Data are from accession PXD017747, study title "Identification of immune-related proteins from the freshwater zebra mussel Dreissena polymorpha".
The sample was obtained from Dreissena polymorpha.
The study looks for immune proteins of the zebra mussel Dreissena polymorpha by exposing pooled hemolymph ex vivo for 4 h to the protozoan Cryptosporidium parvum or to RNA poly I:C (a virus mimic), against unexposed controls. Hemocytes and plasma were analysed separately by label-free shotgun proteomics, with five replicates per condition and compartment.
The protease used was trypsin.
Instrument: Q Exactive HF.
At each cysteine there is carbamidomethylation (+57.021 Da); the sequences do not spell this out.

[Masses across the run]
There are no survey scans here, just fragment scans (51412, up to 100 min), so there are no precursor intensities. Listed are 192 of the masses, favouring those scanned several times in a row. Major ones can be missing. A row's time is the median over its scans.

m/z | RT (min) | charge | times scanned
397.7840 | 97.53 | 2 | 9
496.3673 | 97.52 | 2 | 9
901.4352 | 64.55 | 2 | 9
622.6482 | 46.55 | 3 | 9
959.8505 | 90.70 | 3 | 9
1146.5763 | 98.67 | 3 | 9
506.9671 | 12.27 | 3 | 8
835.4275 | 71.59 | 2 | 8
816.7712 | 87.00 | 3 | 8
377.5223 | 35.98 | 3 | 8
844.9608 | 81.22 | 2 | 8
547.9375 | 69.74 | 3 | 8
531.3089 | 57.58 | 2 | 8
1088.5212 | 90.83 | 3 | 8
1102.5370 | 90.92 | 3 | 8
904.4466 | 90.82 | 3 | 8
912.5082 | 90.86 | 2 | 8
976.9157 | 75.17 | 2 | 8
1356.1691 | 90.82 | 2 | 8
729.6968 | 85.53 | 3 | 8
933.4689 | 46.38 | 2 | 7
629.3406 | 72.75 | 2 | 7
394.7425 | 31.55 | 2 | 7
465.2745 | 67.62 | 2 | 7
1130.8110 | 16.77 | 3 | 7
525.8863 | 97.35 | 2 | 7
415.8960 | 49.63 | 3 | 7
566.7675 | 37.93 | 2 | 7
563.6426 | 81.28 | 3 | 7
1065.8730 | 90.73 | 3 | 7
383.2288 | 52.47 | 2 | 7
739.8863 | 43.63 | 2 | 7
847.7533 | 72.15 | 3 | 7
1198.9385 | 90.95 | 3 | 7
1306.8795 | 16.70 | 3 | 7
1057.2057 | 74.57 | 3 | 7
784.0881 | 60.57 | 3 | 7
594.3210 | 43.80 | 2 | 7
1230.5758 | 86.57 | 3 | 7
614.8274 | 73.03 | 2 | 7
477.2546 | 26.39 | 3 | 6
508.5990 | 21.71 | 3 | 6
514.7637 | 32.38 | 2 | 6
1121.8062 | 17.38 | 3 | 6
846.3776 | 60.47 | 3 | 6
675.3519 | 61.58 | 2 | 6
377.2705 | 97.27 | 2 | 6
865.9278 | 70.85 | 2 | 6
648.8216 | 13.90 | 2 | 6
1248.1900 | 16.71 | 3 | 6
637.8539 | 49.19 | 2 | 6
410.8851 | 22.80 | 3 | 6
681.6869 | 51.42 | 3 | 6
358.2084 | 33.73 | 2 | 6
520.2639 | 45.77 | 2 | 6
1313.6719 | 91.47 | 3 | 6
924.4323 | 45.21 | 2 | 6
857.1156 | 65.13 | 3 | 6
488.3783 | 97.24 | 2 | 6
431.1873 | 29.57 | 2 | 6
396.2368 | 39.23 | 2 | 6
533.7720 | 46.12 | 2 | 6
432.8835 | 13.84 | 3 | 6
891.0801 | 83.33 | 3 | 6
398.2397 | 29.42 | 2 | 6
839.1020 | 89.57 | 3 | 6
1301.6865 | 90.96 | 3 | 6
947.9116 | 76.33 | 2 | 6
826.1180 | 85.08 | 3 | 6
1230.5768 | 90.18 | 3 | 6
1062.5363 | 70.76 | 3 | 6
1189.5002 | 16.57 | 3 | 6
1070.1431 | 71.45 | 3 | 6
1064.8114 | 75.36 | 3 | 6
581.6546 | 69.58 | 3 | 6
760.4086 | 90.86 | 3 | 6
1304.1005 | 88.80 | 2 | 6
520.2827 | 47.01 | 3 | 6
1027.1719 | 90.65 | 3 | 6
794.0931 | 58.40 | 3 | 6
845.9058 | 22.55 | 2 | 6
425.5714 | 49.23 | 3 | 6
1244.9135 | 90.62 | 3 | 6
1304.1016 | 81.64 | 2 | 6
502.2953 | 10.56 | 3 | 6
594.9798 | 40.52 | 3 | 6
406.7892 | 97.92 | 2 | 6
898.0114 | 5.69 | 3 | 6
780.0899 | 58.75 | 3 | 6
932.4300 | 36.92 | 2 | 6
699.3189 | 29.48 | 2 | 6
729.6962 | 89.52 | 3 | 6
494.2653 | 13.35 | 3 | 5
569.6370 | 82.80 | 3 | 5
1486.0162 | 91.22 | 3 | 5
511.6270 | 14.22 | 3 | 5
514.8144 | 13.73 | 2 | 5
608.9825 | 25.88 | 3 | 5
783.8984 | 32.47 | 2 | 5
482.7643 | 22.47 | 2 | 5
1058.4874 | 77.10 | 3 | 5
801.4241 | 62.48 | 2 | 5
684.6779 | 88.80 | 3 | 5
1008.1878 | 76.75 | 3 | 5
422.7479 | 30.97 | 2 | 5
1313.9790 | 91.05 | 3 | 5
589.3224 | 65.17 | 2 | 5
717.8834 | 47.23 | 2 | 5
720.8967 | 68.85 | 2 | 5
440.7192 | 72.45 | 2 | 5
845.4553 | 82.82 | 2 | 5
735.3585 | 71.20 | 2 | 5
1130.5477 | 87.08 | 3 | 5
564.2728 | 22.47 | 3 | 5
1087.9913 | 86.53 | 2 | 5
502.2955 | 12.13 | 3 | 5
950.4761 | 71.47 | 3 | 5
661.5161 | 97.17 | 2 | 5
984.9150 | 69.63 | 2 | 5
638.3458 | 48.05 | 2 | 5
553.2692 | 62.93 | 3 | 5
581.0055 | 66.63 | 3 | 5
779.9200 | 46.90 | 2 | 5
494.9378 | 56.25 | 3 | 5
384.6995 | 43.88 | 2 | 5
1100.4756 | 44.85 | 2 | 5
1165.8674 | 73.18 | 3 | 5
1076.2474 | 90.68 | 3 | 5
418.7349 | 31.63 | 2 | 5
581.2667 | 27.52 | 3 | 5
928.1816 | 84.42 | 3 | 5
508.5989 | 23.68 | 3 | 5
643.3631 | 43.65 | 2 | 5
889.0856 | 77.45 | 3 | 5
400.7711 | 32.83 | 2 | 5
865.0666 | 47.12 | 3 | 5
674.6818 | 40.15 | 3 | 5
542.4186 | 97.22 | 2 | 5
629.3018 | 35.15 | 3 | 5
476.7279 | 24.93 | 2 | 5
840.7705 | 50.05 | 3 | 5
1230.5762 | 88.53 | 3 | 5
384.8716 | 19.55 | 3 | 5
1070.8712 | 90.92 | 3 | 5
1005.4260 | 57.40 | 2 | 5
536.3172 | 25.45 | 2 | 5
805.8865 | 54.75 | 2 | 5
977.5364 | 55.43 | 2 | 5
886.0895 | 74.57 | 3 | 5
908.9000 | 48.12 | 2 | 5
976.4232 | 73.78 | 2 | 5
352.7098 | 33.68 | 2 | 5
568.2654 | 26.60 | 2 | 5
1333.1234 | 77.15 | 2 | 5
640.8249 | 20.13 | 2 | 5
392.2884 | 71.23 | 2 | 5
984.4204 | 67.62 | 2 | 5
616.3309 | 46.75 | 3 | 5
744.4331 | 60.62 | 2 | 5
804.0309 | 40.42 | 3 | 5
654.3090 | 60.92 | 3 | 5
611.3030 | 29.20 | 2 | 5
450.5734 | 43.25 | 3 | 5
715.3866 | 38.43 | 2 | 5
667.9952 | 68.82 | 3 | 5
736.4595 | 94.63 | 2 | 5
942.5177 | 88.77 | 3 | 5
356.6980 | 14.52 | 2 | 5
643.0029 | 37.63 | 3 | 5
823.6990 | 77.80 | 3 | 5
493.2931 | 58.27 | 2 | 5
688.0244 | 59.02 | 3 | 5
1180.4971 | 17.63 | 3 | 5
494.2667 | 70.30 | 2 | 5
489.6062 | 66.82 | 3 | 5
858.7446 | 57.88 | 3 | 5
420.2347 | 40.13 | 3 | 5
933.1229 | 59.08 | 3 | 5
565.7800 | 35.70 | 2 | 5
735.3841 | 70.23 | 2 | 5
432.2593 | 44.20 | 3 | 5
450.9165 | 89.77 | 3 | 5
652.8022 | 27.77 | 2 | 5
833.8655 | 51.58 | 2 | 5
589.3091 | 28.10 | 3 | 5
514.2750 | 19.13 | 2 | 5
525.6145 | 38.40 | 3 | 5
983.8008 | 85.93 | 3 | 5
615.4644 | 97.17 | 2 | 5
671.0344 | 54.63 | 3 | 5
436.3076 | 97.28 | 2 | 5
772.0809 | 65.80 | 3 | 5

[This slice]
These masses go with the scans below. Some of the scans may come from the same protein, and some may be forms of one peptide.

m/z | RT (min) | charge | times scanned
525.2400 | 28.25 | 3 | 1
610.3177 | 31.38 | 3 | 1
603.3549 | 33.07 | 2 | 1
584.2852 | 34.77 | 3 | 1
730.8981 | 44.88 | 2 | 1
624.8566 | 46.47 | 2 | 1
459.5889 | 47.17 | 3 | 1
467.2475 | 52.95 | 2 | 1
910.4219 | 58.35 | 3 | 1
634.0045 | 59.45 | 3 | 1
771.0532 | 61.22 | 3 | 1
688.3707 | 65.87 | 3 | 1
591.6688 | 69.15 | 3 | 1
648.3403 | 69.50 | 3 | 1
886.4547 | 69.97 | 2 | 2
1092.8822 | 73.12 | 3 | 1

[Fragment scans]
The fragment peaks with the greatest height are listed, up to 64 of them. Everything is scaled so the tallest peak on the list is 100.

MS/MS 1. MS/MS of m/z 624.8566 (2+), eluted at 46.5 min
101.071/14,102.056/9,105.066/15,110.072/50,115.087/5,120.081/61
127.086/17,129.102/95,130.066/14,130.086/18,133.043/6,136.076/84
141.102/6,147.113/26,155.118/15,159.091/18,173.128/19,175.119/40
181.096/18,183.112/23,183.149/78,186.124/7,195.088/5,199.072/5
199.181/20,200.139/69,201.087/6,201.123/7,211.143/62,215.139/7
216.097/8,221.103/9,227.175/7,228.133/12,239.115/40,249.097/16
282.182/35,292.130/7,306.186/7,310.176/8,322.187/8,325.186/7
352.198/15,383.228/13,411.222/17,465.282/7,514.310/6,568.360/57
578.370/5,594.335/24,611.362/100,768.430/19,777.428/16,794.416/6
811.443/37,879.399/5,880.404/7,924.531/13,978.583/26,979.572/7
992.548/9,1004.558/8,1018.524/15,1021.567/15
Marked peaks:
175.119  y1 +R
514.310  y4 +PAK(+43.01)
611.362  y5 +P
306.186  y5++
811.443  y7 +AE
924.531  y8 +L
1021.567  y9 +P
228.133  b2 +NL
325.186  b3 +P
594.335  y5-NH3
794.416  y7-NH3
1004.558  y9-NH3
200.139  a2
282.182  internal PLA
411.222  internal PLAE
102.056  immonium E
Ranking: {"NLPLAEPPAK(+43.01)R": "fairly confident"}
Protein: B30.2/SPRY domain-containing protein (DPMN_094977, A0A9D4R3C2)

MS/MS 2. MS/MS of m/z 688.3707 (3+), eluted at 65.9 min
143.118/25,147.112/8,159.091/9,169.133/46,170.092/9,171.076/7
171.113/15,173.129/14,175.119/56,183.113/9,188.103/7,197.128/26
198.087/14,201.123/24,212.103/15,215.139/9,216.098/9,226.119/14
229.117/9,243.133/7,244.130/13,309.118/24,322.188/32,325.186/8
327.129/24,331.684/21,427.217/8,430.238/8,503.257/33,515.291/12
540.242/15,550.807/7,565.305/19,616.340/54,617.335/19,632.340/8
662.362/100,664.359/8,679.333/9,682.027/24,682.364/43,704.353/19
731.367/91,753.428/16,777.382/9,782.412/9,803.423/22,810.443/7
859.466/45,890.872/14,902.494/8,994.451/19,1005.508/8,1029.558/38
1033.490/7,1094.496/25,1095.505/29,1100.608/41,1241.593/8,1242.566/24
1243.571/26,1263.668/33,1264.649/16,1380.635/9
Marked peaks:
175.119  y1 +R
503.257  y4 +AQE
616.340  y5 +L
731.367  y6 +D
859.466  y7 +K
430.238  y7++
1029.558  y9 +GL
515.291  y9++
1100.608  y10 +A
550.807  y10++
1263.668  y11 +Y
632.340  y11++
810.443  y14++ +DKL
216.098  b2 +QS
198.087  b2-H2O
327.129  b3-NH3
540.242  b5-H2O
782.412  b7-NH3
188.103  a2
682.027  parent-H2O+++
682.364  parent-NH3+++
143.118  internal GL-CO
171.113  internal GL
201.123  internal DL-CO
229.117  internal DL
244.130  internal DK
Ranking: {"QSQVDKLYAGLKDLAQER with an M+1 precursor": "confident"}
Protein: Uncharacterized protein (DPMN_109506, A0A9D4KAP8)

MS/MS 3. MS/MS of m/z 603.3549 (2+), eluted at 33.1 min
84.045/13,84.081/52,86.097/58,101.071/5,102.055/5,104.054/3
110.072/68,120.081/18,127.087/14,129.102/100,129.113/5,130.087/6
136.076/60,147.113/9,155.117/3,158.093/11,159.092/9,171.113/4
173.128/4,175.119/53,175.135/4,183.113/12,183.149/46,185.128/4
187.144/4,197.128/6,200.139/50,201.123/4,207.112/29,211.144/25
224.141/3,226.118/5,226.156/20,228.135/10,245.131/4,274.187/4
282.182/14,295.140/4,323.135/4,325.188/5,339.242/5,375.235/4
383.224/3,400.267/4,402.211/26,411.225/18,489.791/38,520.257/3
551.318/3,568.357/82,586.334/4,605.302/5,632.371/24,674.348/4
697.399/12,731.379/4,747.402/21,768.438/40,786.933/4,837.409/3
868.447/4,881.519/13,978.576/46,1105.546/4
Compared with scan 1, the neutral mass is about 43.00 Da lighter. The peaks in common include scan 1's b2, b3 and y1. Moved by the same mass: scan 1's y5 to 568.357, y7 to 768.438, y8 to 881.519, y9 to 978.576.
Marked peaks:
175.119  y1 +R
568.357  y5
697.399  y6 +E
768.438  y7 +A
881.519  y8 +L
978.576  y9 +P
489.791  y9++
228.135  b2 +NL
325.188  b3 +P
158.093  y1-NH3
200.139  a2
282.182  internal PLA
411.225  internal PLAE
84.045  immonium E-H2O
84.081  immonium K-NH3
86.097  immonium L/I
102.055  immonium E
129.113  immonium R
Ranking: {"NLPLAEPPAKR": "fairly confident"}
Protein: B30.2/SPRY domain-containing protein (DPMN_094977, A0A9D4R3C2)

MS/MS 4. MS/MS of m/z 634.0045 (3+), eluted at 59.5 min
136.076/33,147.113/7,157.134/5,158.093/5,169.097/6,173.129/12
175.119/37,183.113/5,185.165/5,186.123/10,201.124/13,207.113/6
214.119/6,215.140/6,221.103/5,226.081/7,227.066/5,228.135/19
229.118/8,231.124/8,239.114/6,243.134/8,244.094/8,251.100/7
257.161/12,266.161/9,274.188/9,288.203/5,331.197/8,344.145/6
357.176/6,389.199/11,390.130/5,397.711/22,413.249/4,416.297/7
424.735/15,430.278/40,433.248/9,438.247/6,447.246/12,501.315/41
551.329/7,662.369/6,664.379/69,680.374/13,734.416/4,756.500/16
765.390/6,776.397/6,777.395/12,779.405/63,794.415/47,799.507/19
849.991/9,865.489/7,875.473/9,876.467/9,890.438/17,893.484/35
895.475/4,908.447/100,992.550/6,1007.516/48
Marked peaks:
175.119  y1 +R
274.188  y2 +V
430.278  y4 +GV
501.315  y5 +A
664.379  y6 +Y
779.405  y7 +D
908.447  y8 +E
1007.516  y9 +V
266.161  b2 +KH
438.247  b4 +TA
551.329  b5 +L
680.374  b6 +E
794.415  b7 +N
397.711  b7++
893.484  b8 +V
447.246  b8++
992.550  b9 +V
158.093  y1-NH3
257.161  y2-NH3
413.249  y4-NH3
890.438  y8-H2O
662.369  b6-H2O
777.395  b7-NH3
389.199  b7-NH3++
875.473  b8-H2O
865.489  a8
186.123  internal NV-CO
201.124  internal VE-CO
214.119  internal NV
215.140  internal LE-CO
221.103  internal HT-H2O
226.081  internal EN-H2O
228.135  internal AGV
229.118  internal VE
239.114  internal HT
243.134  internal LE
244.094  internal EN
344.145  internal VED
357.176  internal LEN
136.076  immonium Y
Ranking: {"KHTALENVVEDYAGVVR": "confident"}
Protein: Uncharacterized protein (DPMN_109506, A0A9D4KAP8)

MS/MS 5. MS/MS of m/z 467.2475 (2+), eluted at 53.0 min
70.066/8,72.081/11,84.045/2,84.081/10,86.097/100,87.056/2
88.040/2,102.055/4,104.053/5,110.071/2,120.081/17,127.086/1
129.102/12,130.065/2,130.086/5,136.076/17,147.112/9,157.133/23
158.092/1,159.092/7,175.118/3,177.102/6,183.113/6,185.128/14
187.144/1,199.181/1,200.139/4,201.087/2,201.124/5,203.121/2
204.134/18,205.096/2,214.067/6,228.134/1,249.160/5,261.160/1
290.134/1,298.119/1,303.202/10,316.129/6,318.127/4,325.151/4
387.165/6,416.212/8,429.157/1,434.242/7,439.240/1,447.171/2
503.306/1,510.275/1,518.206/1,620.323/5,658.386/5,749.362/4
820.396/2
Marked peaks:
147.112  y1 +K
204.134  y2 +G
303.202  y3 +V
434.242  y4 +M
620.323  y5 +W
749.362  y6 +E
820.396  y7 +A
185.128  b2 +LA
129.102  y1-H2O
130.086  y1-NH3
157.133  a2
201.087  internal AE
290.134  internal WM-CO
298.119  internal EW-H2O
316.129  internal EW
318.127  internal WM
387.165  internal AEW
429.157  internal EWM-H2O
447.171  internal EWM
518.206  internal AEWM
72.081  immonium V
84.045  immonium E-H2O
84.081  immonium K-NH3
86.097  immonium L/I
102.055  immonium E
104.053  immonium M
159.092  immonium W
Ranking: {"LAEWMVGK": "confident"}
Protein: Uncharacterized protein (DPMN_029311, A0A9D4RH05)

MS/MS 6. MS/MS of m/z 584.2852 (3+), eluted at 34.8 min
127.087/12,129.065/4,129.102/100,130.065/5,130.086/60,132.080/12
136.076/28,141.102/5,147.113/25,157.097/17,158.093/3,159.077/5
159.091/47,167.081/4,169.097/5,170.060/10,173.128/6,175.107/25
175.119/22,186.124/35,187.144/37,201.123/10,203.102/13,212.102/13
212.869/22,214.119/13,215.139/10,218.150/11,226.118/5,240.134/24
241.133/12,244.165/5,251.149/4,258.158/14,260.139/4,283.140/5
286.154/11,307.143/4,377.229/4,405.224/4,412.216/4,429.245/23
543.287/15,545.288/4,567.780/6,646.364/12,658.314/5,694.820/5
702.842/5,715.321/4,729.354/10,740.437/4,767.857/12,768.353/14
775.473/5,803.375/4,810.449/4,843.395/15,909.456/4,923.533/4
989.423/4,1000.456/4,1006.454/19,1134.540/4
Marked peaks:
147.113  y1 +K
218.150  y2 +A
429.245  y4 +PN
543.287  y5 +N
658.314  y6 +D
729.354  y7 +A
843.395  y8 +N
1006.454  y9 +Y
567.780  y10++ +K
203.102  b2 +TT
129.102  y1-H2O
130.086  y1-NH3
201.123  y2-NH3
412.216  y4-NH3
989.423  y9-NH3
175.107  a2
283.140  internal PNA
136.076  immonium Y
159.091  immonium W
Ranking: {"TTWVEKYNADNPNAK": "confident"}
Protein: B30.2/SPRY domain-containing protein (DPMN_094977, A0A9D4R3C2)

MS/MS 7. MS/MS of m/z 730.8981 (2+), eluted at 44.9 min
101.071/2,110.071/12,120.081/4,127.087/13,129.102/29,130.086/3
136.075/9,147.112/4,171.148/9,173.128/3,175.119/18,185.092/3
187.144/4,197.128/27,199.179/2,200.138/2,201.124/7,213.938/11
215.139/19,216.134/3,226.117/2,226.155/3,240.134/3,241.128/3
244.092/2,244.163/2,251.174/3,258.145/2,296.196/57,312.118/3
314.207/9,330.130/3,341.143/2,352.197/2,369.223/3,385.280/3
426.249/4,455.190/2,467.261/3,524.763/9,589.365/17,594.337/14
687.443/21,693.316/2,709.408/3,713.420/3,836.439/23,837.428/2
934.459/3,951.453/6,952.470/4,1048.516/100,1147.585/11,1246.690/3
Marked peaks:
175.119  y1 +R
369.223  y3 +PP
426.249  y4 +G
594.337  y6 +PA
836.439  y8 +QN
951.453  y9 +D
1048.516  y10 +P
524.763  y10++
1147.585  y11 +V
215.139  b2 +LT
314.207  b3 +V
352.197  y3-NH3
197.128  b2-H2O
296.196  b3-H2O
187.144  a2
173.128  internal TV-CO
201.124  internal TV
226.117  internal PAG
244.092  internal DQ
341.143  internal PDQ
455.190  internal PDQN
101.071  immonium Q
Ranking: {"LTVVPDQNPAGPPR": "confident"}
Protein: mitogen-activated protein kinase kinase (DPMN_024512, A0A9D4LP16)

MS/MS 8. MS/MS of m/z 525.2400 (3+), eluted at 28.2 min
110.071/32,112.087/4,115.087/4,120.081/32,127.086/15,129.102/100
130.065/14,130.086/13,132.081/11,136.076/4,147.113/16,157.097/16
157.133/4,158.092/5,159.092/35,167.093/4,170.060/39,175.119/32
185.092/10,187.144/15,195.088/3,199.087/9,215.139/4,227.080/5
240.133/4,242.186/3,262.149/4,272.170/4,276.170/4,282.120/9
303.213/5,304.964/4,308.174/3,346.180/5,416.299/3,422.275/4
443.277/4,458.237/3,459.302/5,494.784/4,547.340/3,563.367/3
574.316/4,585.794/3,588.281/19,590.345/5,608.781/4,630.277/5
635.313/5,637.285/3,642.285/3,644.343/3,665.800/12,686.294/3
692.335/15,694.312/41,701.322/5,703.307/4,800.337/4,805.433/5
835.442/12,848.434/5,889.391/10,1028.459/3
Marked peaks:
175.119  y1 +R
346.180  y4 +GGG
588.281  y7 +GGQ
703.307  y8 +D
889.391  y9 +W
608.781  y13++
637.285  y14++ +G
665.800  y15++ +G
694.312  y16++ +G
158.092  y1-NH3
686.294  y8-NH3
1028.459  y10-NH3
112.087  immonium R-NH3
159.092  immonium W
Ranking: {"WGGGGGGRWDGGQGGGR": "confident"}
Protein: B30.2/SPRY domain-containing protein (DPMN_094977, A0A9D4R3C2)

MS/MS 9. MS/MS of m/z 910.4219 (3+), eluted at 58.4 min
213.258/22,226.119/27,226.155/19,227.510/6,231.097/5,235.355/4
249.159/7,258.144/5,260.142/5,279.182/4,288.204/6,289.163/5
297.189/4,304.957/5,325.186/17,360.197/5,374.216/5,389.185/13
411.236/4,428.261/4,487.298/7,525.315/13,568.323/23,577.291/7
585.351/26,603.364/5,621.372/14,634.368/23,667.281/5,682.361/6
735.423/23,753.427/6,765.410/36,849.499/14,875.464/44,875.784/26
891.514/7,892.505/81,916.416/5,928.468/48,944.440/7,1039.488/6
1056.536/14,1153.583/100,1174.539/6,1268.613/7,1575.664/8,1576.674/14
Marked peaks:
374.216  y3 +AQR
487.298  y4 +L
634.368  y5 +F
765.410  y6 +M
928.468  y7 +Y
1056.536  y8 +Q
1153.583  y9 +P
577.291  y9++
1268.613  y10 +D
260.142  b2 +MK
389.185  b3 +E
944.440  b8
1174.539  b10 +TE
1575.664  b14
1039.488  y8-NH3
1576.674  b14 iso1
Ranking: {"MKEFGDHVTEGQTDPQYMFLAQR with an M+1 precursor": "fairly confident"}

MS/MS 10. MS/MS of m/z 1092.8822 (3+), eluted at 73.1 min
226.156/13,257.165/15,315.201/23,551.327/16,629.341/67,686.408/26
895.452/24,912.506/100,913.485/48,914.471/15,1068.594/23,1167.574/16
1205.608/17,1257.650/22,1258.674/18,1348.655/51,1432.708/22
Marked peaks: nothing assigned
Ranking: unidentified

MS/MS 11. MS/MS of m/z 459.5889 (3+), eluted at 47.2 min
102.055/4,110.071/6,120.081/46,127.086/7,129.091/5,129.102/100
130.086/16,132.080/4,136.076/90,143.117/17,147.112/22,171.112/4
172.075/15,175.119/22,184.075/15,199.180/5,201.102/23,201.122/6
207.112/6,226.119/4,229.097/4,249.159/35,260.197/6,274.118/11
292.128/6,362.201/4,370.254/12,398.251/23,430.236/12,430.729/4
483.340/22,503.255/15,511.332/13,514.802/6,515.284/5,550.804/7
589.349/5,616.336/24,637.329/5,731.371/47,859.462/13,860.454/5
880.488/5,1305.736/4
Marked peaks:
175.119  y1 +R
503.255  y4 +AQE
616.336  y5 +L
731.371  y6 +D
859.462  y7 +K
430.236  y7++
515.284  y9++ +GL
550.804  y10++ +A
249.159  a2
292.128  internal YAG
102.055  immonium E
136.076  immonium Y
Ranking: {"LYAGLKDLAQER": "confident"}
Protein: Uncharacterized protein (DPMN_109506, A0A9D4KAP8)

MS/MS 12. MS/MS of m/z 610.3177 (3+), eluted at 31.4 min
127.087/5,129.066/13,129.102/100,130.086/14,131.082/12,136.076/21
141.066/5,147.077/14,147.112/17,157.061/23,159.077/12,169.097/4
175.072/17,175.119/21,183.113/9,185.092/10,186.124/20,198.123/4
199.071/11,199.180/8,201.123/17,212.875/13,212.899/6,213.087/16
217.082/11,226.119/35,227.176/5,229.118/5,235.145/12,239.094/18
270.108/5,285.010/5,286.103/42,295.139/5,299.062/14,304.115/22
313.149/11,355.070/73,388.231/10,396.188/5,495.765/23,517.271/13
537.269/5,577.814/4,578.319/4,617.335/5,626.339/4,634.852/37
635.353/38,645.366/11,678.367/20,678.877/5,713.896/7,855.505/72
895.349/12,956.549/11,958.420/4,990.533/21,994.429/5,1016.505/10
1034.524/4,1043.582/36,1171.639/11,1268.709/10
Marked peaks: nothing assigned
Ranking: unknown

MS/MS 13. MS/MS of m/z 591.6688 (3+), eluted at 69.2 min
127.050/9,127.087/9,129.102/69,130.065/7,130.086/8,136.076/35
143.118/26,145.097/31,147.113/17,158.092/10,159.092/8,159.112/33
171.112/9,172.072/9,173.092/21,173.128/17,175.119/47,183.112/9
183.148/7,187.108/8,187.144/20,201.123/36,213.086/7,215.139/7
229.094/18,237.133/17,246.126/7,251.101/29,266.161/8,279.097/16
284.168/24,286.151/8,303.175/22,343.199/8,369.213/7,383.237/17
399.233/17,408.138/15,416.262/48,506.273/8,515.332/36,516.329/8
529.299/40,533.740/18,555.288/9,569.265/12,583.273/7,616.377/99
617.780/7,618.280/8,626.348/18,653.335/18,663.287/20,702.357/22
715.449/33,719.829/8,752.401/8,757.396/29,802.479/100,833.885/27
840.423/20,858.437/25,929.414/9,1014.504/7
Marked peaks:
175.119  y1 +R
303.175  y3 +GA
416.262  y4 +I
515.332  y5 +V
616.377  y6 +T
715.449  y7 +V
802.479  y8 +S
187.108  b2 +SV
529.299  b5 +KVD
626.348  b6 +P
757.396  b7 +M
858.437  b8 +T
158.092  y1-NH3
286.151  y3-NH3
399.233  y4-NH3
840.423  b8-H2O
159.112  a2
143.118  internal IG-CO
171.112  internal IG
173.128  internal IS-CO
183.112  internal IS-H2O
187.144  internal TI-CO
201.123  internal IS
213.086  internal DP
215.139  internal TI
343.199  internal KVD
Ranking: {"SVKVDPMTISVTVIGAR": "confident"}
Protein: Phosphoinositide phospholipase C (DPMN_174370, A0A9D4E3A2)

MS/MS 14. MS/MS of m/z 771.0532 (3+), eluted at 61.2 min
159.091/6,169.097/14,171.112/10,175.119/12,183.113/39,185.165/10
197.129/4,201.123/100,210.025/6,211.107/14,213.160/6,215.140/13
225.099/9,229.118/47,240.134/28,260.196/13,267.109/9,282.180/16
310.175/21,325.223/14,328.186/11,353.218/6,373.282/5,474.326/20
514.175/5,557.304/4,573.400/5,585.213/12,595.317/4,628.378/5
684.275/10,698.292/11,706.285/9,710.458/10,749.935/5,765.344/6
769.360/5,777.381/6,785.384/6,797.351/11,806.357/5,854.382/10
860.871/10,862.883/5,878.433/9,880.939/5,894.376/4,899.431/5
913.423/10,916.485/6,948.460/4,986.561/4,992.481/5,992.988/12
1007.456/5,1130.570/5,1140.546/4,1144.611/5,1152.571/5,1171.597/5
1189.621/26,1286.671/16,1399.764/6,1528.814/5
Marked peaks:
260.196  y2 +LK
373.282  y3 +L
474.326  y4 +T
573.400  y5 +V
710.458  y6 +H
986.561  y8 +FE
1286.671  y11 +GQD
1399.764  y12 +L
1528.814  y13 +E
992.481  y17++
229.118  b2 +EV
328.186  b3 +V
948.460  y16-NH3++
211.107  b2-H2O
310.175  b3-H2O
765.344  b7-H2O
894.376  b8-H2O
1007.456  b9-H2O
860.871  b15-H2O++
201.123  a2
171.112  internal VA
197.129  internal TL-H2O
215.140  internal TL
225.099  internal SH
267.109  internal HE
514.175  internal CSHE
Ranking: {"EVVACSHELGQDFEHVTLLK": "confident"}
Protein: Uncharacterized protein (DPMN_109506, A0A9D4KAP8)

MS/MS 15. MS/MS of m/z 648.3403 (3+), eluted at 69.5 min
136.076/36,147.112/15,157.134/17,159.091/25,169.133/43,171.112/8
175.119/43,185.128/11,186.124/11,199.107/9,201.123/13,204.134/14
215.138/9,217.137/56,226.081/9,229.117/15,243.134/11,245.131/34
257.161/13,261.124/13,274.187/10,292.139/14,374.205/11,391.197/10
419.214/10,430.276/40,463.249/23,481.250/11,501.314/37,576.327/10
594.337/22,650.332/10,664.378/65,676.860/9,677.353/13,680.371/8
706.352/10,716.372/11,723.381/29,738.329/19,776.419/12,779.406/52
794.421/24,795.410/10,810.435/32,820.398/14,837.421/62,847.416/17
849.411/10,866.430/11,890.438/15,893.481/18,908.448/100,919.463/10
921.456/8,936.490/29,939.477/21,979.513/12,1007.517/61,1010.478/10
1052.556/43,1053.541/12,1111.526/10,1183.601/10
Against scan 4, the neutral mass is about 43.01 Da heavier. Shared peaks include that scan's y1, y2, y4, y5, y6, y7, y8 and y9. Moved by the same mass, divided by the ion's charge: that scan's b4 to 481.250, b5 to 594.337, b6 to 723.381, b7 to 837.421, b7++ to 419.214.
Marked peaks:
175.119  y1 +R
274.187  y2 +V
430.276  y4 +GV
501.314  y5 +A
664.378  y6 +Y
779.406  y7 +D
908.448  y8 +E
1007.517  y9 +V
481.250  b4
594.337  b5 +L
723.381  b6 +E
837.421  b7 +N
419.214  b7++
936.490  b8 +V
257.161  y2-NH3
890.438  y8-H2O
292.139  b2-NH3
576.327  b5-H2O
706.352  b6-NH3
820.398  b7-NH3
919.463  b8-NH3
157.134  internal AL-CO
185.128  internal AL
201.123  internal VE-CO
215.138  internal LE-CO
229.117  internal VE
243.134  internal LE
391.197  internal YAGV
136.076  immonium Y
Ranking: {"K(+43.01)HTALENVVEDYAGVVR": "leaning", "(+43.01)-KHTALENVVEDYAGVVR": "doubtful"}
Protein: Uncharacterized protein (DPMN_109506, A0A9D4KAP8)

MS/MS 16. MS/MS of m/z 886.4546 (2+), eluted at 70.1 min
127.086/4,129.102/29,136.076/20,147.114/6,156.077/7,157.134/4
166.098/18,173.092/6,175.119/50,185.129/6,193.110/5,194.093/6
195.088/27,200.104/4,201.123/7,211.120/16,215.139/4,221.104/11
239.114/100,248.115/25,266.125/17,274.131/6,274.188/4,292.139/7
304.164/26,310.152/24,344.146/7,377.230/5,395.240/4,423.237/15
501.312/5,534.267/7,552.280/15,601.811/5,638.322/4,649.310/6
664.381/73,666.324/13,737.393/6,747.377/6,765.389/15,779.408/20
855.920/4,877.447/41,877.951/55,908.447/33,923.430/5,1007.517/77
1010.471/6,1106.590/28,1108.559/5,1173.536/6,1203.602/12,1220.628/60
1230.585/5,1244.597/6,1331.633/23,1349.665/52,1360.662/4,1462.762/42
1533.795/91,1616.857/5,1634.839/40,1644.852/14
Relative to scan 4, the neutral mass is about 128.10 Da lighter. The peaks in common include that scan's y1, y2, y5, y6, y7, y8 and y9. Moved by the same mass: that scan's b4 to 310.152 (b3 here), b5 to 423.237 (b4 here), b6 to 552.280 (b5 here), b7 to 666.324 (b6 here), b8 to 765.389 (b7 here).
Marked peaks:
175.119  y1 +R
274.188  y2 +V
501.312  y5 +AGV
664.381  y6 +Y
779.408  y7 +D
908.447  y8 +E
1007.517  y9 +V
1106.590  y10 +V
1220.628  y11 +N
1349.665  y12 +E
1462.762  y13 +L
1533.795  y14 +A
1634.839  y15 +T
239.114  b2 +HT
310.152  b3 +A
423.237  b4 +L
552.280  b5 +E
666.324  b6 +N
765.389  b7 +V
1203.602  y11-NH3
601.811  y11-H2O++
221.104  b2-H2O
292.139  b3-H2O
534.267  b5-H2O
747.377  b7-H2O
211.120  a2
395.240  a4
737.393  a7
877.447  parent-H2O++
877.951  parent-NH3++
157.134  internal AL-CO
173.092  internal TA
185.129  internal AL
344.146  internal VED
136.076  immonium Y
Ranking: {"HTALENVVEDYAGVVR": "confident"}
Protein: Uncharacterized protein (DPMN_109506, A0A9D4KAP8)

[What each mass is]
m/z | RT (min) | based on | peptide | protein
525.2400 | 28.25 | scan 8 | WGGGGGGRWDGGQGGGR | B30.2/SPRY domain-containing protein (A0A9D4R3C2)
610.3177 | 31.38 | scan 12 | unknown | -
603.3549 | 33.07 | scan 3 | NLPLAEPPAKR | B30.2/SPRY domain-containing protein (A0A9D4R3C2)
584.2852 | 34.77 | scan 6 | TTWVEKYNADNPNAK | B30.2/SPRY domain-containing protein (A0A9D4R3C2)
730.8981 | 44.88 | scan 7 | LTVVPDQNPAGPPR | mitogen-activated protein kinase kinase (A0A9D4LP16)
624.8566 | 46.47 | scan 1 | NLPLAEPPAK(+43.01)R | B30.2/SPRY domain-containing protein (A0A9D4R3C2)
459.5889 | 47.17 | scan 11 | LYAGLKDLAQER | Uncharacterized protein (A0A9D4KAP8)
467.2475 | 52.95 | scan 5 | LAEWMVGK | Uncharacterized protein (A0A9D4RH05)
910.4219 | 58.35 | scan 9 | MKEFGDHVTEGQTDPQYMFLAQR with an M+1 precursor | -
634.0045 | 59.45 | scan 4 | KHTALENVVEDYAGVVR | Uncharacterized protein (A0A9D4KAP8)
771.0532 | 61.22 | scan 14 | EVVACSHELGQDFEHVTLLK | Uncharacterized protein (A0A9D4KAP8)
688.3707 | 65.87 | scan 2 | QSQVDKLYAGLKDLAQER with an M+1 precursor | Uncharacterized protein (A0A9D4KAP8)
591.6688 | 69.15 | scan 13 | SVKVDPMTISVTVIGAR | Phosphoinositide phospholipase C (A0A9D4E3A2)
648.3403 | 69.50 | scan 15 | K(+43.01)HTALENVVEDYAGVVR (site uncertain) | Uncharacterized protein (A0A9D4KAP8)
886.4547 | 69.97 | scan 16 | HTALENVVEDYAGVVR | Uncharacterized protein (A0A9D4KAP8)
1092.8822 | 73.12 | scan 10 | unknown | -

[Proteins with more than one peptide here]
- Scans 1, 3, 6 and 8: 3 peptides of B30.2/SPRY domain-containing protein (DPMN_094977, A0A9D4R3C2). These scans cover residues 518-532, 684-694 and 769-785 of its 1048 residues.
- Scans 2, 4, 11, 14, 15 and 16: 5 peptides of Uncharacterized protein (DPMN_109506, A0A9D4KAP8). These scans cover residues 49-65, 109-126 and 154-173 of its 183 residues.